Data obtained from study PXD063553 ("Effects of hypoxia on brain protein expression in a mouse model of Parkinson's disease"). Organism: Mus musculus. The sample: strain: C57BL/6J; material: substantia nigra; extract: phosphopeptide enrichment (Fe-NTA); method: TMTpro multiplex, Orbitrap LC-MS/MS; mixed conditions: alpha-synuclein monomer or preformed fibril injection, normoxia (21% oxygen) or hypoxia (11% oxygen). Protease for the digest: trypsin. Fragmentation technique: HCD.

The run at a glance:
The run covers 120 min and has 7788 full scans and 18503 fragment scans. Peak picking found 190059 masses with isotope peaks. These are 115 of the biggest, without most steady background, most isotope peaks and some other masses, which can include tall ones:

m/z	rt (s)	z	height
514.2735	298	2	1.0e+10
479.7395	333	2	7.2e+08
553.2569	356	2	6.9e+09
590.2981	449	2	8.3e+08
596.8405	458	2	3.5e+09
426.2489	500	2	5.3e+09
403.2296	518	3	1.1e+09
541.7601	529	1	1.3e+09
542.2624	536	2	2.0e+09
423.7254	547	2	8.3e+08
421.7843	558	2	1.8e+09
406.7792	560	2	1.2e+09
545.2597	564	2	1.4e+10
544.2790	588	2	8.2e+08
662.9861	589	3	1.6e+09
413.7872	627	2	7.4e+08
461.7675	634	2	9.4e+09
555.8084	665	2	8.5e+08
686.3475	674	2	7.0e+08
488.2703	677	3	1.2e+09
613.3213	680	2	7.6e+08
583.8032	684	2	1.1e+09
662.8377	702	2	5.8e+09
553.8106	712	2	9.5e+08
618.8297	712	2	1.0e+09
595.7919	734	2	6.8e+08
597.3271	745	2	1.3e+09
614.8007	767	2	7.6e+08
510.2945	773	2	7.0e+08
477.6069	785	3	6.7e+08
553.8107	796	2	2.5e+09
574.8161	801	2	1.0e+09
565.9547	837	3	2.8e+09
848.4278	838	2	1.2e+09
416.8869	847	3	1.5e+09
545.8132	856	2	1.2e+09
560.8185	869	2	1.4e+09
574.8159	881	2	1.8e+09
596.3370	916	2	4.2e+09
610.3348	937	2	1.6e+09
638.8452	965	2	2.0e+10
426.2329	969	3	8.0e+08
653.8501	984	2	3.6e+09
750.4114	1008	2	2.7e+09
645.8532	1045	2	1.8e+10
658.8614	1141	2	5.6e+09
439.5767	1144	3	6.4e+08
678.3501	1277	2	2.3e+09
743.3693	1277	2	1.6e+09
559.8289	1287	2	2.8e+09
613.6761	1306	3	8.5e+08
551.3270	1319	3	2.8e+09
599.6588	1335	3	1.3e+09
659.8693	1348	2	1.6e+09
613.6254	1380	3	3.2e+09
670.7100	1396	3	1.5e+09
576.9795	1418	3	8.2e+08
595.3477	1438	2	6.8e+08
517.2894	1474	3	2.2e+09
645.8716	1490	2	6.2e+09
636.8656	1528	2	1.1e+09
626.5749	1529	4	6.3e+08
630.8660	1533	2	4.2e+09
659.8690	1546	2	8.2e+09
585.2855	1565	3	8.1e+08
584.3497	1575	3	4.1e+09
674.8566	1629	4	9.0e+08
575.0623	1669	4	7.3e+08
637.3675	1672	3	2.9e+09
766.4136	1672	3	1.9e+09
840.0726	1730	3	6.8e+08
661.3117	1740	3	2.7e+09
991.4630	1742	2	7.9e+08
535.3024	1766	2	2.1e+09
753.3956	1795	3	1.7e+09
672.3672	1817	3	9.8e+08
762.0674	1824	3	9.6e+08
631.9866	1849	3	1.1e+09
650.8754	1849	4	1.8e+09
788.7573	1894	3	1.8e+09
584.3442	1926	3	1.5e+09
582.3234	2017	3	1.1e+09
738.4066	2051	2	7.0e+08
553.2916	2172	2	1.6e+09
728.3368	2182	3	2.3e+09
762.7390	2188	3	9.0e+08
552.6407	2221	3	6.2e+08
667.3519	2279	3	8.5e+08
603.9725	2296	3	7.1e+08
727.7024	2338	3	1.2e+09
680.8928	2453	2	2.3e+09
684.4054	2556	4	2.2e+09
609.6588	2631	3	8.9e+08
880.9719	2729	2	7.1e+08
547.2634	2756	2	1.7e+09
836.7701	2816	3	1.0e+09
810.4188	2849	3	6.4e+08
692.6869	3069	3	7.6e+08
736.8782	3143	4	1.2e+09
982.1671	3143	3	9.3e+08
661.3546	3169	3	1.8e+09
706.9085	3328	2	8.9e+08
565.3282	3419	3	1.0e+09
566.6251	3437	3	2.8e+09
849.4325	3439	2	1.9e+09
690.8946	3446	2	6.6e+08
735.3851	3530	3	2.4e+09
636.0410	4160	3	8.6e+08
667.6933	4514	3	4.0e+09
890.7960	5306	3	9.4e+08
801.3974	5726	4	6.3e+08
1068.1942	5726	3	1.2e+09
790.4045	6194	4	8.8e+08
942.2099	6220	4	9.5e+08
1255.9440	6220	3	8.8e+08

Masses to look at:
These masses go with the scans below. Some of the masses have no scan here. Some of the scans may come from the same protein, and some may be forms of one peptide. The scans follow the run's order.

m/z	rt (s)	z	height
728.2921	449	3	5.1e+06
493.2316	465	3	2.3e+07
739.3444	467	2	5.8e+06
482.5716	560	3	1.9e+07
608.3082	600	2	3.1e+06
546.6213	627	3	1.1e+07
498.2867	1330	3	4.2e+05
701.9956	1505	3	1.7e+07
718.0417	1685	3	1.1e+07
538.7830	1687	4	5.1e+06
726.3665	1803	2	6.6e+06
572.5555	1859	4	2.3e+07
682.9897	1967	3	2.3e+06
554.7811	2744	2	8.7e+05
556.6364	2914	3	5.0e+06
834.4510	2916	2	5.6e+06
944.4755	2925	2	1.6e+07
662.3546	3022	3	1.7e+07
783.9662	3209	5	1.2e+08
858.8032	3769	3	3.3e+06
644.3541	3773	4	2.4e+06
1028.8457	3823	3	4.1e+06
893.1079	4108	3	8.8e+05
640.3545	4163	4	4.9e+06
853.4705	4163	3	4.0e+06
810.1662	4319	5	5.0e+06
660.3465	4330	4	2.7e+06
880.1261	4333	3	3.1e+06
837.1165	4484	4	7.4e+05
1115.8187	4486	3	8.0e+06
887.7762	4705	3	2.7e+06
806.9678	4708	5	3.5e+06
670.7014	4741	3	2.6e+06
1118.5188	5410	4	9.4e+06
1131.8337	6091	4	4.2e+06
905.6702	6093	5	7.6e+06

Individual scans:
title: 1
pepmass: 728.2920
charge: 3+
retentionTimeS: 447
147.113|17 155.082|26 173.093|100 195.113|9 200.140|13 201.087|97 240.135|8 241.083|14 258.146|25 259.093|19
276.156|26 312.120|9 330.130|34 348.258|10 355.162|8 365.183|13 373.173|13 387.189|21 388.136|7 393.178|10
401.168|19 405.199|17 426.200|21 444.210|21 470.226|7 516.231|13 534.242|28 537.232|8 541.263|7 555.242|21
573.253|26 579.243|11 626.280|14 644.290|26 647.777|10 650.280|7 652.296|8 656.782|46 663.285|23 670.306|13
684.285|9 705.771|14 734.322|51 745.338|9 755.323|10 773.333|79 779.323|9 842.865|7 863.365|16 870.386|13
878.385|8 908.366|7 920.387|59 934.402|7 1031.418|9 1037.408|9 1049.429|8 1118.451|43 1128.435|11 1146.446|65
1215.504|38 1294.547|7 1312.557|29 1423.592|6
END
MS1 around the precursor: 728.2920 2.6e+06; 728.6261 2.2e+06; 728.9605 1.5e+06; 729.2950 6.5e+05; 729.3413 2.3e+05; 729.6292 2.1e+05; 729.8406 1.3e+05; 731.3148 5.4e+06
Fragment assignments: no ion series assigned
Rank 1: unidentified

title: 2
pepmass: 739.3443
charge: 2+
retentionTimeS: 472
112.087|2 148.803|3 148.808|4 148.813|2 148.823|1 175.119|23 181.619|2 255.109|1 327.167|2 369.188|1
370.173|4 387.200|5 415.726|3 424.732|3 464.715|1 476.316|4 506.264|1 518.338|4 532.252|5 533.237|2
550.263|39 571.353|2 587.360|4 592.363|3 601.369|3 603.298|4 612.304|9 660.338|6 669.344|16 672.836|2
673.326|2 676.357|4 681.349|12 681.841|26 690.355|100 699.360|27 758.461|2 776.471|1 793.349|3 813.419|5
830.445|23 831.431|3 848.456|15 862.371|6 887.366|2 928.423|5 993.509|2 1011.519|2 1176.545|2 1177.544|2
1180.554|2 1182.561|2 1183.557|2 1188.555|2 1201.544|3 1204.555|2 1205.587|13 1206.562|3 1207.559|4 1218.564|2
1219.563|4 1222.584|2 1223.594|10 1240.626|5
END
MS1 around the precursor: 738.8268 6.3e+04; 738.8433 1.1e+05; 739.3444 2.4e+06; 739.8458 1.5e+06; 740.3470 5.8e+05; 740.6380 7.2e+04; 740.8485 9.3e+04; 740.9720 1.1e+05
Fragment assignments: R-NH3 immonium = 112.09; y1+ = 175.12; y3-H2O+ = 369.19; y3-NH3+ = 370.17; y3+ = 387.20; b5-H3PO4++ = 415.73; b5++ = 464.72; b2+ = 518.34; y4-H2O+ = 532.25; y4-NH3+ = 533.24; y4+ = 550.26; b3-H3PO4+ = 587.36; b8-H3PO4++ = 603.30; prec-H3PO4++ = 690.36; y6+ = 793.35; b5-H3PO4+ = 830.45; y7-H3PO4+ = 862.37; b5+ = 928.42; b6-H3PO4+ = 993.51; b8-H3PO4+ = 1205.59
Rank 1: [+304.2071]-GRS[+79.9663]QDYPDR [confident]
Protein: Regulating synaptic membrane exocytosis protein 1 (Rims1, Q99NE5)

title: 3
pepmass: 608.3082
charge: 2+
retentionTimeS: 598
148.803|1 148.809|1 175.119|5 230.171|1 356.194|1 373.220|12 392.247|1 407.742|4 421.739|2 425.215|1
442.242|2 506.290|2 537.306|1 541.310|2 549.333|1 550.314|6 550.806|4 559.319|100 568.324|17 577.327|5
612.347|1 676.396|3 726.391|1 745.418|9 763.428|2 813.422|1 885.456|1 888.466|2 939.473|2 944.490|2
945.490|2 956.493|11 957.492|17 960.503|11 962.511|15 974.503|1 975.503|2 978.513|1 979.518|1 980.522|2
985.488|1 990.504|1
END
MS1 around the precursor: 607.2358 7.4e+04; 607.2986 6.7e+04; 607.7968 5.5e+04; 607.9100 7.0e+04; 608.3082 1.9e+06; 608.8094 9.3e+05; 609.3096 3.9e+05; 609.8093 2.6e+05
Fragment assignments: y1+ = 175.12; y3-NH3+ = 356.19; y3+ = 373.22; b1+ = 392.25; y4-H3PO4+ = 442.24; b2+ = 506.29; y5-H3PO4+ = 541.31; a3+ = 549.33; prec-H3PO4++ = 559.32; b3+ = 577.33; y6-H3PO4+ = 612.35; b4+ = 676.40; y7-H3PO4+ = 726.39; b5-H3PO4+ = 745.42
Rank 1: [+304.2071]-SNAVS[+79.9663]PTR [confident]
Protein: La-related protein 4 (Larp4, Q8BWW4)

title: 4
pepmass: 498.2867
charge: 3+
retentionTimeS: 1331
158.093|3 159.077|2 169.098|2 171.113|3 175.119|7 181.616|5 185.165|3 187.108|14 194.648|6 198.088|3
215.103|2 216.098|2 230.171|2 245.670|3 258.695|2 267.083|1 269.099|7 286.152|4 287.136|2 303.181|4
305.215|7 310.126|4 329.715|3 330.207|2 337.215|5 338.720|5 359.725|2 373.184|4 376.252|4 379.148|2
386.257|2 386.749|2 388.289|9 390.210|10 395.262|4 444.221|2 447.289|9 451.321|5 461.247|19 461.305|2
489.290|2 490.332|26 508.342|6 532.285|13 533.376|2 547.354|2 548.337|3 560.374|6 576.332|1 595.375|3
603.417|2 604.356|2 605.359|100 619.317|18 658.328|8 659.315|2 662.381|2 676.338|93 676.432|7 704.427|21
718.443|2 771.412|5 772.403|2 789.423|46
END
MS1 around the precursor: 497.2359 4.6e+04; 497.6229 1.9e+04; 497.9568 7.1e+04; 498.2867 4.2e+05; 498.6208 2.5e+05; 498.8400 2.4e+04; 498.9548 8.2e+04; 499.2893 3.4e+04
Fragment assignments: y1-NH3+ = 158.09; int(SA) = 159.08; int(LG) = 171.11; y1+ = 175.12; int(DV-CO) = 187.11; int(GSA-H2O) = 198.09; int(DV) = 215.10; int(GSA) = 216.10; b2++ = 245.67; y3-NH3+ = 286.15; int(GSAA) = 287.14; y3+ = 303.18; tag ion = 305.22; y4-NH3+ = 373.18; y4+ = 390.21; y5-NH3+ = 444.22; y5+ = 461.25; b2+ = 490.33; y6+ = 532.29; int(K[+304.2071]D) = 548.34; b3+ = 605.36; y7+ = 619.32; y8-H2O+ = 658.33; y8-NH3+ = 659.32; y8+ = 676.34; a4+ = 676.43; b4+ = 704.43; y9-H2O+ = 771.41; y9-NH3+ = 772.40; y9+ = 789.42
Rank 1: GK[+304.2071]DVLGSAASGAR [confident]
Protein: Calcium-dependent secretion activator 1 (Cadps, Q80TJ1)

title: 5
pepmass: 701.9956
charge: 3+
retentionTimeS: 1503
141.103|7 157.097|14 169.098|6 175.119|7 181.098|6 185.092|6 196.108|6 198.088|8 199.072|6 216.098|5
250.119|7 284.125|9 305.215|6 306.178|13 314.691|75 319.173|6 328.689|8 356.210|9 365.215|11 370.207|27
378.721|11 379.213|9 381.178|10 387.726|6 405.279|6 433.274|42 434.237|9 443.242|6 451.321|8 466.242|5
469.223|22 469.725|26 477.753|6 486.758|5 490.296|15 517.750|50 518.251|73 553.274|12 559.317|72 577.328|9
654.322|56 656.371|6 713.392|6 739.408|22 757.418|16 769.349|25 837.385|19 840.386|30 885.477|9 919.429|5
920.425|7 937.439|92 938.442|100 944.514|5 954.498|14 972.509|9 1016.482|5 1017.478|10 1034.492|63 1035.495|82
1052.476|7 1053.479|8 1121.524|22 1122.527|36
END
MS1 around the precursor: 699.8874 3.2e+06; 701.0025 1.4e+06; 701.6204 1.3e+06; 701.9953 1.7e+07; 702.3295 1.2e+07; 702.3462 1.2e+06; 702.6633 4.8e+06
Fragment assignments: int(PA-CO) = 141.10; int(SP-CO) = 157.10; int(PA) = 169.10; y1+ = 175.12; int(SP) = 185.09; int(QS-H2O) = 198.09; int(QS) = 216.10; int(PAD) = 284.13; tag ion = 305.22; y3+ = 319.17; int(PPAD) = 381.18; a1+ = 405.28; b1+ = 433.27; y4+ = 466.24; y9++ = 469.22; y9++ M+1 = 469.73; b2+ = 490.30; y10++ = 517.75; y5+ = 553.27; b3-H3PO4+ = 559.32; y6+ = 654.32; b4-H3PO4+ = 656.37; b5-H3PO4+ = 757.42; y7+ = 769.35; b5-H2O+ = 837.39; y8+ = 840.39; b6-H3PO4+ = 885.48; y9-H2O+ = 919.43; y9+ = 937.44; y9+ M+1 = 938.44; b7-H3PO4+ = 972.51; y10-H2O+ = 1016.48; y10+ = 1034.49; b7-H2O+ = 1052.48; b7-H2O+ M+1 = 1053.48; y11+ = 1121.52
Rank 1: [+304.2071]-QGS[+79.9663]PTQSPPADTSFGSR [probable]
Protein: Regulating synaptic membrane exocytosis protein 1 (Rims1, Q99NE5)

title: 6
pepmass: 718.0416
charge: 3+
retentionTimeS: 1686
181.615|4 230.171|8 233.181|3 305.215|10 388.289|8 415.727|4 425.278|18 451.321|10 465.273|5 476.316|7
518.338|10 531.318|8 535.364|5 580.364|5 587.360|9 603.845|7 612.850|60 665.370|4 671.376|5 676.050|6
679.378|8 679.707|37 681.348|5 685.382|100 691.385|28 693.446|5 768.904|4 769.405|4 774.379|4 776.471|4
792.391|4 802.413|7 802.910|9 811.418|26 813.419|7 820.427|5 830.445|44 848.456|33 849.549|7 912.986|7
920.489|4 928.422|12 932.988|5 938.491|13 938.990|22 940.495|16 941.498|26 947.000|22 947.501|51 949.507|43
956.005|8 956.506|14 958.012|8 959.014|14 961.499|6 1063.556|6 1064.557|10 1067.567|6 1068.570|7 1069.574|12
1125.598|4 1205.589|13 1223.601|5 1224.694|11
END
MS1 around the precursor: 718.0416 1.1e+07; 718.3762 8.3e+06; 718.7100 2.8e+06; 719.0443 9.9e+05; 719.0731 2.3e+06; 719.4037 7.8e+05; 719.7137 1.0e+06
Relative to scan 2, this peptide measures about 674.43 Da heavier. Shared peaks include scan 2's b2+ and b5+. Shifted by that mass: scan 2's y1+ to 849.55 (y4+ here), y4+ to 1224.69 (y7+ here).
Fragment assignments: tag ion = 305.22; b5-H3PO4++ = 415.73; y4++ = 425.28; y1+ = 451.32; b2+ = 518.34; y6++ = 531.32; y2+ = 580.36; b3-H3PO4+ = 587.36; y7-H2O++ = 603.85; y7++ = 612.85; b9-H3PO4++ = 681.35; prec-H3PO4+++ = 685.38; y3+ = 693.45; y10-H3PO4++ = 768.90; y10-H3PO4++ M+1 = 769.41; b11-H3PO4++ = 802.41; b11-H3PO4++ M+1 = 802.91; b5-H3PO4+ = 830.45; y4+ = 849.55; b5+ = 928.42; b8-H3PO4+ = 1205.59; y7+ = 1224.69
Rank 1: [+304.2071]-GRS[+79.9663]QDYPDRLEK[+304.2071] [confident]
Protein: Regulating synaptic membrane exocytosis protein 1 (Rims1, Q99NE5)

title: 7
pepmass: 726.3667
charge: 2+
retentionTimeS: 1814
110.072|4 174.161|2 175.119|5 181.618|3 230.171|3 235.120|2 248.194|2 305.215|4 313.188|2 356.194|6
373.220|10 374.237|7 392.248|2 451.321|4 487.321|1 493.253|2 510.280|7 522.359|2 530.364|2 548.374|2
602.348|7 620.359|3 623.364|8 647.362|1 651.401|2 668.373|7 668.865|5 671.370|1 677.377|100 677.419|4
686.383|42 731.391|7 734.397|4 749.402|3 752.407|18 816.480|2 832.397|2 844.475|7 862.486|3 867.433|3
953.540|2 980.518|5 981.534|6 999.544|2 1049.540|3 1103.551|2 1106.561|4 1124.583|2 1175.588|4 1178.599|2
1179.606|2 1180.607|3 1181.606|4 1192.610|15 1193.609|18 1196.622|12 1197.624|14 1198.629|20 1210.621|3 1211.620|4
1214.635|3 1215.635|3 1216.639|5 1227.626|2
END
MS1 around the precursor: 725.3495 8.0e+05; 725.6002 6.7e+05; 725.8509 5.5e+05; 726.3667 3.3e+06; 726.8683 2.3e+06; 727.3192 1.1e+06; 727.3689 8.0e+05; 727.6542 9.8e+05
Fragment assignments: H immonium = 110.07; y1+ = 175.12; int(HP) = 235.12; tag ion = 305.22; y3-NH3+ = 356.19; y3+ = 373.22; b2-H3PO4+ = 487.32; y4-NH3+ = 493.25; y4+ = 510.28; b3-H3PO4+ = 602.35; y5+ = 623.36; prec-H3PO4++ = 677.38; b4-H3PO4+ = 731.39; y6-H2O+ = 734.40; y6+ = 752.41; b5-H3PO4+ = 844.48; y7+ = 867.43; y8+ = 980.52; b6-H3PO4+ = 981.53
Rank 1: [+304.2071]-S[+79.9663]LDEIHPTR [confident]
Protein: Regulating synaptic membrane exocytosis protein 1 (Rims1, Q99NE5)

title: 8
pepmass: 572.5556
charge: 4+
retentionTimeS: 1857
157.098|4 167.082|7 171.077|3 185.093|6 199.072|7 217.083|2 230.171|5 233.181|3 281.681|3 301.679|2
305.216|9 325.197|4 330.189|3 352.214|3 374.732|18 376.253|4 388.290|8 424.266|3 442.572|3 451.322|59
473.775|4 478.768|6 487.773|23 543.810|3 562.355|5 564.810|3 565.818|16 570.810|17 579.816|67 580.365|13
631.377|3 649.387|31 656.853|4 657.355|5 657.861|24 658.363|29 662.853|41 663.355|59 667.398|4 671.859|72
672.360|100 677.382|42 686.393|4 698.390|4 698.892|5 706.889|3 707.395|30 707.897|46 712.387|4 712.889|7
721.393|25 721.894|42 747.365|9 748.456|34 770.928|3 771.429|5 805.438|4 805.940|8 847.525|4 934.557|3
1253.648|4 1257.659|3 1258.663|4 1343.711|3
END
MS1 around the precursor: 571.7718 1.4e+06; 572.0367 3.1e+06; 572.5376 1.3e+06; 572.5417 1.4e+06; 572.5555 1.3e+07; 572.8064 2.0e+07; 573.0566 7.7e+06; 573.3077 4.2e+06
Fragment assignments: int(PS-CO) = 157.10; int(PS-H2O) = 167.08; int(PS) = 185.09; y2-H2O++ = 281.68; tag ion = 305.22; y3-H3PO4++ = 325.20; b5++ = 352.21; y4-H3PO4++ = 374.73; b1+ = 376.25; y5-H3PO4++ = 424.27; y1+ = 451.32; b8-H2O++ = 478.77; b8++ = 487.77; y2-H2O+ = 562.36; b10-H2O++ = 570.81; b10++ = 579.82; y2+ = 580.37; y3-H3PO4+ = 649.39; b12-H2O++ = 662.85; b12-H2O++ M+1 = 663.36; b12++ = 671.86; b12++ M+1 = 672.36; b5-NH3+ = 686.39; b13-H2O++ = 712.39; b13-H2O++ M+1 = 712.89; b13++ = 721.39; b13++ M+1 = 721.89; y3+ = 747.37; y4-H3PO4+ = 748.46; b14++ = 770.93; b14++ M+1 = 771.43; b15-H3PO4++ = 805.44; y5-H3PO4+ = 847.53; y6-H3PO4+ = 934.56
Rank 1: [+304.2071]-AGGGRPSSPSPSVVS[+79.9663]EK[+304.2071] [confident]
Protein: Calcium-dependent secretion activator 1 (Cadps, Q80TJ1)

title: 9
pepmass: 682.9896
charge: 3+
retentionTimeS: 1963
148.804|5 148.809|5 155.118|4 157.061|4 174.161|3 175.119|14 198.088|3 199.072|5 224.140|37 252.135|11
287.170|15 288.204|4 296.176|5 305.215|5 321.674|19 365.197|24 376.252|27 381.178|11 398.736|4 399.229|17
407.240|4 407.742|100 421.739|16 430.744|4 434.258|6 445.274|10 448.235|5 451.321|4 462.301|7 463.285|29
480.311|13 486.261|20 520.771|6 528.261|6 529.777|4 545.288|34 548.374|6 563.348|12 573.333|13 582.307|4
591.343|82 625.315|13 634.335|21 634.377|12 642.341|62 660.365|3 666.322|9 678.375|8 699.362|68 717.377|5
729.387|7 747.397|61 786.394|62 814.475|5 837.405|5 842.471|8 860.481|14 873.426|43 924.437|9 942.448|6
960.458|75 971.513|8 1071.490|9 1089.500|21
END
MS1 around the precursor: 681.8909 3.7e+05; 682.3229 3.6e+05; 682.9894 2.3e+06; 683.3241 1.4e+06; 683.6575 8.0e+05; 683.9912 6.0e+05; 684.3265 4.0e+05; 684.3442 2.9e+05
Fragment assignments: y1+ = 175.12; int(GPP) = 252.14; y2+ = 288.20; tag ion = 305.22; y5++ = 321.67; b1+ = 376.25; b2-H2O+ = 445.27; y3+ = 448.24; b2+ = 463.29; y4-NH3+ = 528.26; y4+ = 545.29; a3+ = 563.35; b3-H2O+ = 573.33; b3+ = 591.34; y5-NH3+ = 625.32; y5+ = 642.34; b4-H2O+ = 660.37; b4+ = 678.38; y6+ = 699.36; b5-H3PO4+ = 747.40; y7+ = 786.39; b6-H3PO4+ = 860.48; y8+ = 873.43; y9-H2O+ = 942.45; y9+ = 960.46; y10-H2O+ = 1071.49; y10+ = 1089.50
Rank 1: [+304.2071]-ASQSS[+79.9663]LESSSGPPC[+57.0215]IR [probable]
Protein: Regulating synaptic membrane exocytosis protein 1 (Rims1, Q99NE5)

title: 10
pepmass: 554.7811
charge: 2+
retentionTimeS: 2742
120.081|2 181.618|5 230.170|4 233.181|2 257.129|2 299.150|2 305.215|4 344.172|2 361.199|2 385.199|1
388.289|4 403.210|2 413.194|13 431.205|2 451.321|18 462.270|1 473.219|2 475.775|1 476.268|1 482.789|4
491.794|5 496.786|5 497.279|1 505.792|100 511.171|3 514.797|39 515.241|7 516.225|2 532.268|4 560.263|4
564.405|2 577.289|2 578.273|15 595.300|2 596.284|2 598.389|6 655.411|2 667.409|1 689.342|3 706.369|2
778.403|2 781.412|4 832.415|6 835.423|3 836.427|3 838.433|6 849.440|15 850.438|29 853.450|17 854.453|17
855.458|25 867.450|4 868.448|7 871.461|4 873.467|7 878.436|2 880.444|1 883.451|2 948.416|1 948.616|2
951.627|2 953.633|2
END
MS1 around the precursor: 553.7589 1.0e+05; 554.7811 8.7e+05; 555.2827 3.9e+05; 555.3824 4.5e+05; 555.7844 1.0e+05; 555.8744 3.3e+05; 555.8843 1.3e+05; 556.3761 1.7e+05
Fragment assignments: no ion series assigned
Rank 1: unknown

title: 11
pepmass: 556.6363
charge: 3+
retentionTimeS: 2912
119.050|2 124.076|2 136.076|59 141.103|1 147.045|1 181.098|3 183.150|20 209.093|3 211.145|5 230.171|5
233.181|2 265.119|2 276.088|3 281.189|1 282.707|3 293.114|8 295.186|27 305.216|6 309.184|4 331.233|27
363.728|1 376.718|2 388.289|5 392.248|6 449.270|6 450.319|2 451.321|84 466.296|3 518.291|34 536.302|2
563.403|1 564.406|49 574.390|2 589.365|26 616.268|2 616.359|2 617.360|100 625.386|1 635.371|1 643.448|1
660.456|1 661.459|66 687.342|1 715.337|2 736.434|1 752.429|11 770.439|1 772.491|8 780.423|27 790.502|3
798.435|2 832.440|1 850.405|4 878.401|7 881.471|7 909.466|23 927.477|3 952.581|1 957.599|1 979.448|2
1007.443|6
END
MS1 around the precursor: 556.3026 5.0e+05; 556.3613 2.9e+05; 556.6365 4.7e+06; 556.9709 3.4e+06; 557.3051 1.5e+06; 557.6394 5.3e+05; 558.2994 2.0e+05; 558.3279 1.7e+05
Fragment assignments: Y immonium = 136.08; int(PL-CO) = 183.15; int(PL) = 211.15; int(YE-CO) = 265.12; y2++ = 282.71; int(YE) = 293.11; tag ion = 305.22; y3++ = 331.23; b1+ = 392.25; b2+ = 449.27; y1+ = 451.32; b3-H3PO4+ = 518.29; y2+ = 564.41; b3+ = 616.27; b4-H3PO4+ = 617.36; y3-H2O+ = 643.45; y3+ = 661.46; a4+ = 687.34; b4+ = 715.34; y4-H2O+ = 772.49; b5-H3PO4+ = 780.42; y4+ = 790.50; a5+ = 850.41; b5+ = 878.40; b6-H3PO4+ = 909.47; a6+ = 979.45; b6+ = 1007.44
Rank 1: [+304.2071]-SGS[+79.9663]VYEPLK[+304.2071] [confident]
Protein: Phosphorylase b kinase regulatory subunit beta (Phkb, Q7TSH2)

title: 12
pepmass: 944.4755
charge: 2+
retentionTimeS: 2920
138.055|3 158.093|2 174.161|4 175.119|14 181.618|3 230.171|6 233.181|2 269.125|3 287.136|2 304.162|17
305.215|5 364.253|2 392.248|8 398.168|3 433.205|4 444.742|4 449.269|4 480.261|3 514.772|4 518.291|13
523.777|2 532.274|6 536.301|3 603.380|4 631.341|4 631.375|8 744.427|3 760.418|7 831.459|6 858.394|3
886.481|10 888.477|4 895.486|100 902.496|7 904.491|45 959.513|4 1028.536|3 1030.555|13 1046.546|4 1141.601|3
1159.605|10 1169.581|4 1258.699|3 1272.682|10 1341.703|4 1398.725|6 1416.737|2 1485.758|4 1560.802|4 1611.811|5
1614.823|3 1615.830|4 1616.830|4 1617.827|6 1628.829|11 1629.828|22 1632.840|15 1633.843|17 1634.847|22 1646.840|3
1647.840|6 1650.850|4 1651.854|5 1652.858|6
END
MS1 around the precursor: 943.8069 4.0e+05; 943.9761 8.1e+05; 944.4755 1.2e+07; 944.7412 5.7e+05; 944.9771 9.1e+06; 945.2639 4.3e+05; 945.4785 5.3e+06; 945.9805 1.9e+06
Fragment assignments: y1-NH3+ = 158.09; y1+ = 175.12; y2-NH3+ = 287.14; y2+ = 304.16; tag ion = 305.22; a1+ = 364.25; b1+ = 392.25; y3+ = 433.21; b2+ = 449.27; b3-H3PO4+ = 518.29; y4+ = 532.27; y5+ = 631.34; b4-H3PO4+ = 631.38; y6+ = 744.43; b5-H3PO4+ = 760.42; y7+ = 831.46; b5+ = 858.39; b6-H3PO4+ = 888.48; prec-H3PO4++ = 895.49; y8+ = 902.50; b7-H3PO4+ = 959.51; y9+ = 1030.56; b8-H3PO4+ = 1046.55; y10+ = 1159.61; b10-H3PO4+ = 1258.70; y11+ = 1272.68; y12-H3PO4+ = 1341.70; y13-H3PO4+ = 1398.73
Rank 1: [+304.2071]-SGS[+79.9663]IEQASLVVEER [confident]
Protein: Regulating synaptic membrane exocytosis protein 1 (Rims1, Q99NE5)

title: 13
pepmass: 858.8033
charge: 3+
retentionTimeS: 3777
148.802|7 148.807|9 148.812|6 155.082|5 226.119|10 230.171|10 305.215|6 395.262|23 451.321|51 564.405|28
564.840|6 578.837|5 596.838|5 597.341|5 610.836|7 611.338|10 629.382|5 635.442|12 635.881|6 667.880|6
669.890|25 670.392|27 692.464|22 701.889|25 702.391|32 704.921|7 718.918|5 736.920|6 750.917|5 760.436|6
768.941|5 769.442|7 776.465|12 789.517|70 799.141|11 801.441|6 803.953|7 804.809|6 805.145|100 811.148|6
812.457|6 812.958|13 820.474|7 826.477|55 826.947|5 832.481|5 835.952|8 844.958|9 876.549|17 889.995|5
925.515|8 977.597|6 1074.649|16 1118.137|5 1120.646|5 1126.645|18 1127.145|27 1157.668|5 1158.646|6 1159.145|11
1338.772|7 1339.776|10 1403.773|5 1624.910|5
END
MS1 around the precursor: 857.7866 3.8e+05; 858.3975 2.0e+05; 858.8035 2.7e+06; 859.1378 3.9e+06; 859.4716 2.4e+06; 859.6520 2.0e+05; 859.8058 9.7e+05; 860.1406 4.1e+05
Fragment assignments: int(PGA) = 226.12; tag ion = 305.22; y5++ = 395.26; y1+ = 451.32; y2+ = 564.41; b8++ = 610.84; b8++ M+1 = 611.34; y3+ = 635.44; y4+ = 692.46; b10-H3PO4++ = 701.89; b10-H3PO4++ M+1 = 702.39; y5+ = 789.52; y6+ = 876.55; y7+ = 977.60; y8+ = 1074.65
Rank 1: [+304.2071]-M[+15.9949]ERPSISVIS[+79.9663]PTSPGALK[+304.2071] [confident]
Protein: Regulating synaptic membrane exocytosis protein 1 (Rims1, Q99NE5)

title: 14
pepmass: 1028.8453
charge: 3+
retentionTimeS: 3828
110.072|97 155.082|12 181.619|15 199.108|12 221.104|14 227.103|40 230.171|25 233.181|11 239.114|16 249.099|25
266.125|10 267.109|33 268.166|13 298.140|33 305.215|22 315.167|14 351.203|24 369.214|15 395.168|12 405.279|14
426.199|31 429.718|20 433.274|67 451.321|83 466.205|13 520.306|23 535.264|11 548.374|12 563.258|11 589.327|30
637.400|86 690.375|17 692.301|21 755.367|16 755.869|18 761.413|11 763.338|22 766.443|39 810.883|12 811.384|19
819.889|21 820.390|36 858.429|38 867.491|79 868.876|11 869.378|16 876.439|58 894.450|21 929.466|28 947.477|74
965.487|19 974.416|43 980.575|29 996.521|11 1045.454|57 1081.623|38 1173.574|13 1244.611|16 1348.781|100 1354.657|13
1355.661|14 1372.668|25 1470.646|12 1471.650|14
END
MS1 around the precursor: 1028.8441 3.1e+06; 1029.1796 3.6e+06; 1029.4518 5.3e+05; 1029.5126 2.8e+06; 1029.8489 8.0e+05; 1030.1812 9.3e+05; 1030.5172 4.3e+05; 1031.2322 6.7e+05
Fragment assignments: H immonium = 110.07; int(PG) = 155.08; int(PE-CO) = 199.11; int(PE) = 227.10; int(HE-CO) = 239.11; int(HE-H2O) = 249.10; int(QH) = 266.13; int(HE) = 267.11; int(PGI) = 268.17; int(APE) = 298.14; tag ion = 305.22; int(PGIT) = 369.21; int(QHE) = 395.17; a1+ = 405.28; int(PEAQ) = 426.20; b1+ = 433.27; y1+ = 451.32; int(EAQH) = 466.21; b2+ = 520.31; int(PEAQH) = 563.26; b3-H3PO4+ = 589.33; y2+ = 637.40; b4-H3PO4+ = 690.38; int(PEAQHE) = 692.30; b12-H3PO4++ = 755.37; b12-H3PO4++ M+1 = 755.87; b5-H3PO4+ = 761.41; y3+ = 766.44; b13-H3PO4++ = 819.89; b13-H3PO4++ M+1 = 820.39; y4+ = 867.49; b13++ = 868.88; b13++ M+1 = 869.38; b6-H3PO4+ = 876.44; b7-H3PO4+ = 947.48; b6+ = 974.42; y5+ = 980.58; b7+ = 1045.45; y6+ = 1081.62; b9-H3PO4+ = 1173.57; b10-H3PO4+ = 1244.61; y9+ = 1348.78; b11-H3PO4+ = 1372.67; b11+ = 1470.65; b11+ M+1 = 1471.65
Rank 1: [+304.2071]-QSS[+79.9663]TADAPEAQHEPGITITEWK[+304.2071] [likely] / [+304.2071]-QSST[+79.9663]ADAPEAQHEPGITITEWK[+304.2071] [unlikely]
The peaks do not settle the modification site.
Protein: Phosphorylase b kinase regulatory subunit beta (Phkb, Q7TSH2)

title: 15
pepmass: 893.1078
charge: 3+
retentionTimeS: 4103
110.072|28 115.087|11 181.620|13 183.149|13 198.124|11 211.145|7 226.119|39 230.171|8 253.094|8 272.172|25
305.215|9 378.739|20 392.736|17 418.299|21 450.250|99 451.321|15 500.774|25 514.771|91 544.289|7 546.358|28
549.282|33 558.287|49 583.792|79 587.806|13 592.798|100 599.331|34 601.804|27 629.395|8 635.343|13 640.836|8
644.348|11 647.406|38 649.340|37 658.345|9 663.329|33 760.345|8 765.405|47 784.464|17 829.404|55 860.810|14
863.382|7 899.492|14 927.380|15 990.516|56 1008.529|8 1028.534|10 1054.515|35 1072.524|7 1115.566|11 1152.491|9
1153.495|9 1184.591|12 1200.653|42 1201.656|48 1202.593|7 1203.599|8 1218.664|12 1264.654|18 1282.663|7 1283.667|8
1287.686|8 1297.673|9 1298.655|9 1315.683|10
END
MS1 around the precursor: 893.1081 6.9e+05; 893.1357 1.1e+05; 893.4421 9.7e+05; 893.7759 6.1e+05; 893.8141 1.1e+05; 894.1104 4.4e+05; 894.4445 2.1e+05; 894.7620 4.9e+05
Fragment assignments: H immonium = 110.07; int(LP-CO) = 183.15; int(PQ-CO) = 198.12; int(LP) = 211.15; int(PQ) = 226.12; int(HD) = 253.09; y2+ = 272.17; tag ion = 305.22; b4++ = 392.74; b1+ = 418.30; b5++ = 450.25; b6++ = 514.77; b2+ = 546.36; b7-H2O++ = 549.28; b7++ = 558.29; b8-H2O++ = 592.80; y5-CH4SO+ = 599.33; b8++ = 601.80; b3-H2O+ = 629.40; b3+ = 647.41; b9-H2O++ = 649.34; b9++ = 658.35; y5+ = 663.33; b4+ = 784.46; y7-H3PO4+ = 829.40; y7-CH4SO+ = 863.38; b5+ = 899.49; y7+ = 927.38; b6+ = 1028.53; y9-H3PO4+ = 1054.52; b7+ = 1115.57; y9+ = 1152.49; y9+ M+1 = 1153.50; b8-H2O+ = 1184.59; b8+ = 1202.59; b8+ M+1 = 1203.60; y11-H3PO4+ = 1264.65; a9+ = 1287.69; b9-H2O+ = 1297.67; b9-NH3+ = 1298.66; b9+ = 1315.68
Rank 1: [+304.2071]-LQTHDESSLPLPQPS[+79.9663]PFM[+15.9949]PR [confident]
Protein: Regulating synaptic membrane exocytosis protein 1 (Rims1, Q99NE5)

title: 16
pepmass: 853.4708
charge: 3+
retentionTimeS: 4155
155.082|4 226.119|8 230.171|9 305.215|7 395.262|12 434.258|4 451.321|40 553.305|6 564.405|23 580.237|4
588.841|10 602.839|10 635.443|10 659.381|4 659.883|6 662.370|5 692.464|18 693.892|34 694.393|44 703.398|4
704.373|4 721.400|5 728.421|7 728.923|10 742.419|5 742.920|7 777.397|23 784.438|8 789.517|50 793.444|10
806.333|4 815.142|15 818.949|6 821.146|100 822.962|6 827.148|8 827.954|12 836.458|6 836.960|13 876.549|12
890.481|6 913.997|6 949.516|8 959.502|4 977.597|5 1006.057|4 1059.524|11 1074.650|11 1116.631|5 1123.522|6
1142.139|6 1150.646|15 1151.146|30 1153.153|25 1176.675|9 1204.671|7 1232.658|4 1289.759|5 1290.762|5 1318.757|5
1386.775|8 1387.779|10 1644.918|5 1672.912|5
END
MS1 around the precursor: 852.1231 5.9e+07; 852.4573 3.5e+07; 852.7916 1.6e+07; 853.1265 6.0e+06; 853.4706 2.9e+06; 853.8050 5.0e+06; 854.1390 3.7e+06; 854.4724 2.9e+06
Relative to scan 13, the neutral mass is about 16.00 Da lighter. The peaks in common include scan 13's y2+, y3+, y4+, y5+, y5++, y6+, y7+ and y8+. Shifted by that mass, divided by the ion's charge: scan 13's b8++ to 602.84.
Fragment assignments: int(PGA) = 226.12; tag ion = 305.22; y5++ = 395.26; y1+ = 451.32; b7++ = 553.31; y2+ = 564.41; b8++ = 602.84; y3+ = 635.44; b9++ = 659.38; b9++ M+1 = 659.88; y4+ = 692.46; b10-H3PO4++ = 693.89; b10-H3PO4++ M+1 = 694.39; b3-NH3+ = 704.37; b3+ = 721.40; b11-H3PO4++ = 742.42; b11-H3PO4++ M+1 = 742.92; y5+ = 789.52; y13-NH3++ = 818.95; b13-H3PO4++ = 836.46; y6+ = 876.55; y7+ = 977.60; y8+ = 1074.65; a8+ = 1176.68; b8+ = 1204.67; b10-H3PO4+ = 1386.78; b10-H3PO4+ M+1 = 1387.78
Rank 1: [+304.2071]-MERPSISVIS[+79.9663]PTSPGALK[+304.2071] [confident]
Protein: Regulating synaptic membrane exocytosis protein 1 (Rims1, Q99NE5)

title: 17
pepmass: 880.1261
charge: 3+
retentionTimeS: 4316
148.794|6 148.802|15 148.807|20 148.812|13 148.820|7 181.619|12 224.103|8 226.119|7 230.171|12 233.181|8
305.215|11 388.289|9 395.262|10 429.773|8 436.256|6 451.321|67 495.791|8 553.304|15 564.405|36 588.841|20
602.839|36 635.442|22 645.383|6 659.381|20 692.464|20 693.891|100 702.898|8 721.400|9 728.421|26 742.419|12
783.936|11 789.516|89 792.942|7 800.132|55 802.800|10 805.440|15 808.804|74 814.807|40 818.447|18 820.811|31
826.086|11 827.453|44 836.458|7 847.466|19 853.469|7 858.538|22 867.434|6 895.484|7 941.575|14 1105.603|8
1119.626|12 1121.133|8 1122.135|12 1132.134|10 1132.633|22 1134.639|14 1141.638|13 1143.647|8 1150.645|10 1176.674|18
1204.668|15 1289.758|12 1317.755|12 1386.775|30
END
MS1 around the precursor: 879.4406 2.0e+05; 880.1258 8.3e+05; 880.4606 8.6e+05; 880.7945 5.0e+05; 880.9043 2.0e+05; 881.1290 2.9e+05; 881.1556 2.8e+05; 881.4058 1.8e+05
Compared with scan 16, the neutral mass is about 79.97 Da heavier. Shared peaks include that scan's b8++, b9++, y1+, y2+, y3+, y4+, y5+ and y5++.
Fragment assignments: int(PGA) = 226.12; tag ion = 305.22; y5++ = 395.26; y6-H3PO4++ = 429.77; b1+ = 436.26; y1+ = 451.32; b7++ = 553.30; y2+ = 564.41; b8++ = 602.84; y3+ = 635.44; b9++ = 659.38; y4+ = 692.46; b10-H3PO4++ = 693.89; b3+ = 721.40; b11-H3PO4++ = 742.42; y5+ = 789.52; b12-H3PO4++ = 792.94; b4+ = 818.45; prec-H3PO4+++ = 847.47; y6-H3PO4+ = 858.54; b7+ = 1105.60; a8+ = 1176.67; b8+ = 1204.67; a9+ = 1289.76; b9+ = 1317.76; b10-H3PO4+ = 1386.78
Rank 1: [+304.2071]-MERPSISVIS[+79.9663]PTS[+79.9663]PGALK[+304.2071] [confident]
Protein: Regulating synaptic membrane exocytosis protein 1 (Rims1, Q99NE5)

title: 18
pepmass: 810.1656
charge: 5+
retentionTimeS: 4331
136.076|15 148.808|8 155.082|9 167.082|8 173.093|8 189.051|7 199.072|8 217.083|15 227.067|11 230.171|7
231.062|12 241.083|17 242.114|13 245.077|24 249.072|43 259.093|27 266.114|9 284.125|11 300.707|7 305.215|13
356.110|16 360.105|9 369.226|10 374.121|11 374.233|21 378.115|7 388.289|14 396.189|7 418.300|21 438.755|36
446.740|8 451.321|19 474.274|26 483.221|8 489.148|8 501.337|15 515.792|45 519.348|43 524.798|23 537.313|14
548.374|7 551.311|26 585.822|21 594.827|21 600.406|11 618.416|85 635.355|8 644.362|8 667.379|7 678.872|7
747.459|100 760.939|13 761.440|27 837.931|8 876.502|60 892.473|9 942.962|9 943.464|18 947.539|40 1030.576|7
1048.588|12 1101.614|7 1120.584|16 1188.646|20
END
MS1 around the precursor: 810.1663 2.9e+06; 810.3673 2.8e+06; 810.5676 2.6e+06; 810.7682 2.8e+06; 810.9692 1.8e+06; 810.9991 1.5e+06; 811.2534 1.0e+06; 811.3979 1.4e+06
Fragment assignments: int(AT-H2O) = 155.08; int(AT) = 173.09; int(SE-H2O) = 199.07; int(SE) = 217.08; int(DE-H2O) = 227.07; y2-H2O+ = 231.06; int(EE-H2O) = 241.08; int(DE) = 245.08; y2+ = 249.07; int(EE) = 259.09; tag ion = 305.22; int(DEE-H2O) = 356.11; y3-H2O+ = 360.11; int(DEE) = 374.12; y3+ = 378.12; b1+ = 418.30; y4-H2O+ = 489.15; b2-H2O+ = 501.34; b2+ = 519.35; b3-H2O+ = 600.41; b3+ = 618.42; int(SM[+15.9949]K[+304.2071]) = 667.38; b4+ = 747.46; b5+ = 876.50; b6+ = 947.54; b7-H2O+ = 1030.58; b7+ = 1048.59; b8-H2O+ = 1101.61; b9-H3PO4+ = 1188.65
Rank 1: [+304.2071]-LTVEEATAS[+79.9663]VSEGGGLQGISM[+15.9949]K[+304.2071]DSDEEDEEDD [probable]
Protein: Calcium-dependent secretion activator 1 (Cadps, Q80TJ1)

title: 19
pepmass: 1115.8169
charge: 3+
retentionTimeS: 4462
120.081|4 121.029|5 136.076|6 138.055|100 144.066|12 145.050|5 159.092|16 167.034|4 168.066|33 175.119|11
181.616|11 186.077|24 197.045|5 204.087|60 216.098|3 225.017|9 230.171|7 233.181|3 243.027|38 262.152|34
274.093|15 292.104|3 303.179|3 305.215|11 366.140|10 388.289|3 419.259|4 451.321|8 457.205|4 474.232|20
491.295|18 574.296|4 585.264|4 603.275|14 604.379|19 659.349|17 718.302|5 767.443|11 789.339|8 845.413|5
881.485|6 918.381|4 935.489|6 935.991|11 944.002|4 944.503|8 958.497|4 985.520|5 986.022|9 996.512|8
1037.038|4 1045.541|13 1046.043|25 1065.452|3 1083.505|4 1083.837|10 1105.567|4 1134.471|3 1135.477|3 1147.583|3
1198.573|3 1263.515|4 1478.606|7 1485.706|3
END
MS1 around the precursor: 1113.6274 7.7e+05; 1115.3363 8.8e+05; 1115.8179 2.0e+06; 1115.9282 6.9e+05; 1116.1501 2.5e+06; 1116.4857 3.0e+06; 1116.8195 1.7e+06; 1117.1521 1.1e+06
Fragment assignments: F immonium = 120.08; Y immonium = 136.08; W immonium = 159.09; y1+ = 175.12; int(GGT) = 216.10; y2+ = 262.15; tag ion = 305.22; y4-NH3+ = 457.21; y4+ = 474.23; b1+ = 491.30; y5-H2O+ = 585.26; y5+ = 603.28; b2+ = 604.38; y6+ = 718.30; b3+ = 767.44; y7+ = 789.34; b4+ = 881.49; y8+ = 918.38; b5+ = 996.51; y9+ = 1065.45; y10-H3PO4+ = 1134.47; y10-H3PO4+ M+1 = 1135.48; b7+ = 1198.57; y11-H3PO4+ = 1263.52; y13-H3PO4+ = 1478.61
Rank 1: [+304.2071]-WIYNDSDGGTAWVSQES[+79.9663]FEADEPDSR [probable] / [+304.2071]-WIYNDSDGGTAWVS[+79.9663]QESFEADEPDSR [unlikely]
The peaks do not settle the modification site.
Protein: DNA fragmentation factor subunit alpha (Dffa, O54786)

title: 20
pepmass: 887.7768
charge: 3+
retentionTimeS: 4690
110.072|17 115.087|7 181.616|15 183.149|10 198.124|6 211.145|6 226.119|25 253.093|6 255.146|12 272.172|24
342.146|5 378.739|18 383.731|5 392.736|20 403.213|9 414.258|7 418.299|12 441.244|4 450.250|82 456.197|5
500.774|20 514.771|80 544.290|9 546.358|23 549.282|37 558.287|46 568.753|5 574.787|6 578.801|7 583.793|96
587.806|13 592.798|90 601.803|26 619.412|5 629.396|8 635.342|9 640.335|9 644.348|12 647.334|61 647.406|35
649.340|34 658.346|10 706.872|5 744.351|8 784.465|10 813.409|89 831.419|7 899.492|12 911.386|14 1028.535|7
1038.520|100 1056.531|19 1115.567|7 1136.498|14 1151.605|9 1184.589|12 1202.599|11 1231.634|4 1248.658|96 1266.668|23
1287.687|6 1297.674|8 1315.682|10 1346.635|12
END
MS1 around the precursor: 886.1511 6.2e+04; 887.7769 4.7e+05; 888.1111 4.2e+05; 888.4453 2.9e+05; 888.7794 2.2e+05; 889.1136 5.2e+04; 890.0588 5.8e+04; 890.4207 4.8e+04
Compared with scan 15, this peptide measures about 15.99 Da lighter. Recurring here: scan 15's b6++, b7+, b7++, b8+, b8++, b9+, b9++ and y2+. Moved by the same mass: scan 15's y5+ to 647.33, y7+ to 911.39, y9+ to 1136.50.
Fragment assignments: H immonium = 110.07; int(LP-CO) = 183.15; int(PQ-CO) = 198.12; int(LP) = 211.15; int(PQ) = 226.12; int(HD) = 253.09; y2-NH3+ = 255.15; y2+ = 272.17; b4-H2O++ = 383.73; b4++ = 392.74; y3+ = 403.21; b1+ = 418.30; b5-H2O++ = 441.24; b5++ = 450.25; y7++ = 456.20; b6++ = 514.77; b2+ = 546.36; b7-H2O++ = 549.28; b7++ = 558.29; y9++ = 568.75; b8-H2O++ = 592.80; b8++ = 601.80; a3+ = 619.41; b3-H2O+ = 629.40; y5+ = 647.33; b3+ = 647.41; b9-H2O++ = 649.34; b9++ = 658.35; b10++ = 706.87; b4+ = 784.47; y7-H3PO4+ = 813.41; b5+ = 899.49; y7+ = 911.39; b6+ = 1028.54; y9-H3PO4+ = 1038.52; b16++ = 1056.53; b7+ = 1115.57; y9+ = 1136.50; y10-H3PO4+ = 1151.61; b8-H2O+ = 1184.59; b8+ = 1202.60; y11-H3PO4+ = 1248.66; a9+ = 1287.69; b9-H2O+ = 1297.67; b9+ = 1315.68; y11+ = 1346.64
Rank 1: [+304.2071]-LQTHDESSLPLPQPS[+79.9663]PFMPR [confident]
Protein: Regulating synaptic membrane exocytosis protein 1 (Rims1, Q99NE5)

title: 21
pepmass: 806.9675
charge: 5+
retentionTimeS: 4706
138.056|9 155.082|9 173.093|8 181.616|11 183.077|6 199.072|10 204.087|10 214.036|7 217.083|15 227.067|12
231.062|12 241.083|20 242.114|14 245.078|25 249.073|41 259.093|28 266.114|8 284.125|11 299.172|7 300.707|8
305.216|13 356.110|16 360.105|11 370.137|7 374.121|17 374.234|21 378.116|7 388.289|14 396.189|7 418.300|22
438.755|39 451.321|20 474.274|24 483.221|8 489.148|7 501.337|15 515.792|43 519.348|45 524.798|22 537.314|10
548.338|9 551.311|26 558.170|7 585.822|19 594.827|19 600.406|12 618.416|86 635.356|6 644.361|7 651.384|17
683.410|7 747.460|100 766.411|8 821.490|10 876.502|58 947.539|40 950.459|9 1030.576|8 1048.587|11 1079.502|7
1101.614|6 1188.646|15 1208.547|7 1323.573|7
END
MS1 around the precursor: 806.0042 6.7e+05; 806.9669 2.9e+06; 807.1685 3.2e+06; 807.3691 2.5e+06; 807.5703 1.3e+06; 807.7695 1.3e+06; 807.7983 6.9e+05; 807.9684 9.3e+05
Against scan 18, the neutral mass is about 15.99 Da lighter. The peaks in common include scan 18's b2+, b3+, b4+, b5+, b6+, b7+, y2+ and y3+.
Fragment assignments: int(AT-H2O) = 155.08; int(AT) = 173.09; int(SE-H2O) = 199.07; int(SE) = 217.08; int(DE-H2O) = 227.07; y2-H2O+ = 231.06; int(EE-H2O) = 241.08; int(DE) = 245.08; y2+ = 249.07; int(EE) = 259.09; int(GLQ) = 299.17; tag ion = 305.22; int(DEE-H2O) = 356.11; y3-H2O+ = 360.11; int(DEE) = 374.12; y3+ = 378.12; b1+ = 418.30; y4-H2O+ = 489.15; b2-H2O+ = 501.34; b2+ = 519.35; int(K[+304.2071]D) = 548.34; b3-H2O+ = 600.41; b3+ = 618.42; int(SMK[+304.2071]) = 651.38; b4+ = 747.46; int(SMK[+304.2071]D) = 766.41; b5+ = 876.50; b6+ = 947.54; b7-H2O+ = 1030.58; b7+ = 1048.59; b8-H2O+ = 1101.61; b9-H3PO4+ = 1188.65; y22++ = 1323.57
Rank 1: [+304.2071]-LTVEEATAS[+79.9663]VSEGGGLQGISMK[+304.2071]DSDEEDEEDD [likely] / [+304.2071]-LTVEEAT[+79.9663]ASVSEGGGLQGISMK[+304.2071]DSDEEDEEDD [unlikely]
The peaks do not settle the modification site.
Protein: Calcium-dependent secretion activator 1 (Cadps, Q80TJ1)

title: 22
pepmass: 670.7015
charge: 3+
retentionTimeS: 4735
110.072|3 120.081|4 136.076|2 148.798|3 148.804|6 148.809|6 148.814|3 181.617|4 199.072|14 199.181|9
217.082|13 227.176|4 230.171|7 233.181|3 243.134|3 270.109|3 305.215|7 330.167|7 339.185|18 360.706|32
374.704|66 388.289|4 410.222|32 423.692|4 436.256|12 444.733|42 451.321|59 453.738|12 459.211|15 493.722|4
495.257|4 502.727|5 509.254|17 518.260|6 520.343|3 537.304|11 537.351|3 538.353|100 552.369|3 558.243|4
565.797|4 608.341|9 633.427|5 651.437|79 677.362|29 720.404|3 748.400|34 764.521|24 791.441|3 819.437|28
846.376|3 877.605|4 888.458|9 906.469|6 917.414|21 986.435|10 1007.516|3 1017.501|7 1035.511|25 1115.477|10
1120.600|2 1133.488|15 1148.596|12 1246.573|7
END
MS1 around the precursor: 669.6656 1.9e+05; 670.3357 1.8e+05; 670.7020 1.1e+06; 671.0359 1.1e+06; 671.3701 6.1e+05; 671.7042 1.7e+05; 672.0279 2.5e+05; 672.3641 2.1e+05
Fragment assignments: int(SE-H2O) = 199.07; int(LI-CO) = 199.18; int(SE) = 217.08; int(LI) = 227.18; int(EL) = 243.13; tag ion = 305.22; int(SEL) = 330.17; b1+ = 436.26; y1+ = 451.32; y2-H2O+ = 520.34; b2+ = 537.30; y2+ = 538.35; b3+ = 608.34; y3-H2O+ = 633.43; y3+ = 651.44; b4-H3PO4+ = 677.36; b5-H3PO4+ = 748.40; y4+ = 764.52; b6-H3PO4+ = 819.44; b5+ = 846.38; y5+ = 877.61; b7-H3PO4+ = 906.47; b6+ = 917.41; b7-H2O+ = 986.44; b8-H3PO4+ = 1035.51; b8-H2O+ = 1115.48; b8+ = 1133.49; b9-H3PO4+ = 1148.60; b9+ = 1246.57
Rank 1: [+304.2071]-MTAS[+79.9663]AASELILSK[+304.2071] [confident]
Protein: Calcium-dependent secretion activator 1 (Cadps, Q80TJ1)

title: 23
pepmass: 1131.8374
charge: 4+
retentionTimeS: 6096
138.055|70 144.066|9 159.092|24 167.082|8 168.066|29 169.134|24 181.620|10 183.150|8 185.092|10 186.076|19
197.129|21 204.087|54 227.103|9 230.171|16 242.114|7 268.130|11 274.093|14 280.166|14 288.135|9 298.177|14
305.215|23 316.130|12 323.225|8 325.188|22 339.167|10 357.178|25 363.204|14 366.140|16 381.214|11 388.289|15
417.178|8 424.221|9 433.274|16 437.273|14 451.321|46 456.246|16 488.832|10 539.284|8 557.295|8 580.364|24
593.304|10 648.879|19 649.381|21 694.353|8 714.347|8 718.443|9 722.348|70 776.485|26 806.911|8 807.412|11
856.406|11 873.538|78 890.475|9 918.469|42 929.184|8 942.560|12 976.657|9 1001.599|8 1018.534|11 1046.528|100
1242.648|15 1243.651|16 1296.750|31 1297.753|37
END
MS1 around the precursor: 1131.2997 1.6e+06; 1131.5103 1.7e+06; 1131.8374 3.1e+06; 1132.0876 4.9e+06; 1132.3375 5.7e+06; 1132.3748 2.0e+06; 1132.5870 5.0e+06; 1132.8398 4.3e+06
Fragment assignments: W immonium = 159.09; int(PS-H2O) = 167.08; int(PV-CO) = 169.13; int(PS) = 185.09; int(PV) = 197.13; int(EP) = 227.10; int(PGS) = 242.11; int(PVT-H2O) = 280.17; int(TW) = 288.14; int(PVT) = 298.18; tag ion = 305.22; int(WE) = 316.13; int(PVQ) = 325.19; int(PSTA) = 357.18; int(TWE) = 417.18; b1+ = 433.27; y5++ = 437.27; y1+ = 451.32; int(PSTAV) = 456.25; int(PSTAVT) = 557.30; y2+ = 580.36; b2+ = 593.30; y10-H3PO4++ = 648.88; y10-H3PO4++ M+1 = 649.38; a3+ = 694.35; int(PVTTWE) = 714.35; b3+ = 722.35; y4+ = 776.49; y5+ = 873.54; a5+ = 890.48; b5+ = 918.47; y6-H3PO4+ = 942.56; a6+ = 1018.53; b6+ = 1046.53; b8+ = 1242.65; b8+ M+1 = 1243.65; y10-H3PO4+ = 1296.75; y10-H3PO4+ M+1 = 1297.75
Rank 1: [+304.2071]-QC[+57.0215]EPVQPVTTWEIASLPSTAVTSETLPGSLS[+79.9663]PPVEK[+304.2071] [probable]
Protein: Disks large homolog 1 (Dlg1, Q811D0)

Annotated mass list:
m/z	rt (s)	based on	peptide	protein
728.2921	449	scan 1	no label	-
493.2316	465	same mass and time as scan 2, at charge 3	[+304.2071]-GRS[+79.9663]QDYPDR	Rims1
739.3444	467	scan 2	[+304.2071]-GRS[+79.9663]QDYPDR	Rims1
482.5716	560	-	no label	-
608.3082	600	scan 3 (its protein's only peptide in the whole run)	[+304.2071]-SNAVS[+79.9663]PTR	Larp4 (rests on one peptide)
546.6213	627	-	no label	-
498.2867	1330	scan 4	GK[+304.2071]DVLGSAASGAR	Cadps
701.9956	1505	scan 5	[+304.2071]-QGS[+79.9663]PTQSPPADTSFGSR	Rims1
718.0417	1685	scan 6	[+304.2071]-GRS[+79.9663]QDYPDRLEK[+304.2071]	Rims1
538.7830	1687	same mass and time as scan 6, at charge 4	[+304.2071]-GRS[+79.9663]QDYPDRLEK[+304.2071]	Rims1
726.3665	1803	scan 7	[+304.2071]-S[+79.9663]LDEIHPTR	Rims1
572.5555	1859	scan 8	[+304.2071]-AGGGRPSSPSPSVVS[+79.9663]EK[+304.2071]	Cadps
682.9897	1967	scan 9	[+304.2071]-ASQSS[+79.9663]LESSSGPPC[+57.0215]IR	Rims1
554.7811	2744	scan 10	no label	-
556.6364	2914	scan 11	[+304.2071]-SGS[+79.9663]VYEPLK[+304.2071]	Phkb
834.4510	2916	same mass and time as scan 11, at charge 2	[+304.2071]-SGS[+79.9663]VYEPLK[+304.2071]	Phkb
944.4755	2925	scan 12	[+304.2071]-SGS[+79.9663]IEQASLVVEER	Rims1
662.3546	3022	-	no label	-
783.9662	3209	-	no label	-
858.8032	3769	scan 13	[+304.2071]-M[+15.9949]ERPSISVIS[+79.9663]PTSPGALK[+304.2071]	Rims1
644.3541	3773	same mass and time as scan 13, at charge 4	[+304.2071]-M[+15.9949]ERPSISVIS[+79.9663]PTSPGALK[+304.2071]	Rims1
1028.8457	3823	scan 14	[+304.2071]-QSS[+79.9663]TADAPEAQHEPGITITEWK[+304.2071] (site uncertain)	Phkb
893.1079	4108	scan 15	[+304.2071]-LQTHDESSLPLPQPS[+79.9663]PFM[+15.9949]PR	Rims1
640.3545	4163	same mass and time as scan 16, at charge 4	[+304.2071]-MERPSISVIS[+79.9663]PTSPGALK[+304.2071]	Rims1
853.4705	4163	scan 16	[+304.2071]-MERPSISVIS[+79.9663]PTSPGALK[+304.2071]	Rims1
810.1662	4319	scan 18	[+304.2071]-LTVEEATAS[+79.9663]VSEGGGLQGISM[+15.9949]K[+304.2071]DSDEEDEEDD	Cadps
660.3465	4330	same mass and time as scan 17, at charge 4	[+304.2071]-MERPSISVIS[+79.9663]PTS[+79.9663]PGALK[+304.2071]	Rims1
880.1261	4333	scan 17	[+304.2071]-MERPSISVIS[+79.9663]PTS[+79.9663]PGALK[+304.2071]	Rims1
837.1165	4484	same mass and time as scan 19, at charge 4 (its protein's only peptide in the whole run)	[+304.2071]-WIYNDSDGGTAWVSQES[+79.9663]FEADEPDSR (site uncertain)	Dffa (rests on one peptide)
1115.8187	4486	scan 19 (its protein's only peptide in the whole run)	[+304.2071]-WIYNDSDGGTAWVSQES[+79.9663]FEADEPDSR (site uncertain)	Dffa (rests on one peptide)
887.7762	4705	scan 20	[+304.2071]-LQTHDESSLPLPQPS[+79.9663]PFMPR	Rims1
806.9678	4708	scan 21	[+304.2071]-LTVEEATAS[+79.9663]VSEGGGLQGISMK[+304.2071]DSDEEDEEDD (site uncertain)	Cadps
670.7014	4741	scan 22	[+304.2071]-MTAS[+79.9663]AASELILSK[+304.2071]	Cadps
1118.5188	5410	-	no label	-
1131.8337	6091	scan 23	[+304.2071]-QC[+57.0215]EPVQPVTTWEIASLPSTAVTSETLPGSLS[+79.9663]PPVEK[+304.2071]	Dlg1
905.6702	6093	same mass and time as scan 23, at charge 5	[+304.2071]-QC[+57.0215]EPVQPVTTWEIASLPSTAVTSETLPGSLS[+79.9663]PPVEK[+304.2071]	Dlg1

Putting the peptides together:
- Scans 2, 5, 6, 7, 9, 12, 13, 15, 16, 17 and 20: 8 peptides of Regulating synaptic membrane exocytosis protein 1 (Rims1, Q99NE5). These scans cover residues 344-355, 554-571, 702-721, 812-820, 1021-1037, 1049-1062 and 1447-1462 of its 1463 residues.
- Scans 4, 8, 18, 21 and 22: 4 peptides of Calcium-dependent secretion activator 1 (Cadps, Q80TJ1). These scans cover residues 20-32, 82-98, 256-268 and 1324-1355 of its 1355 residues.
- Scans 11 and 14: 2 peptides of Phosphorylase b kinase regulatory subunit beta (Phkb, Q7TSH2). These scans cover residues 17-25 and 691-712 of its 1085 residues.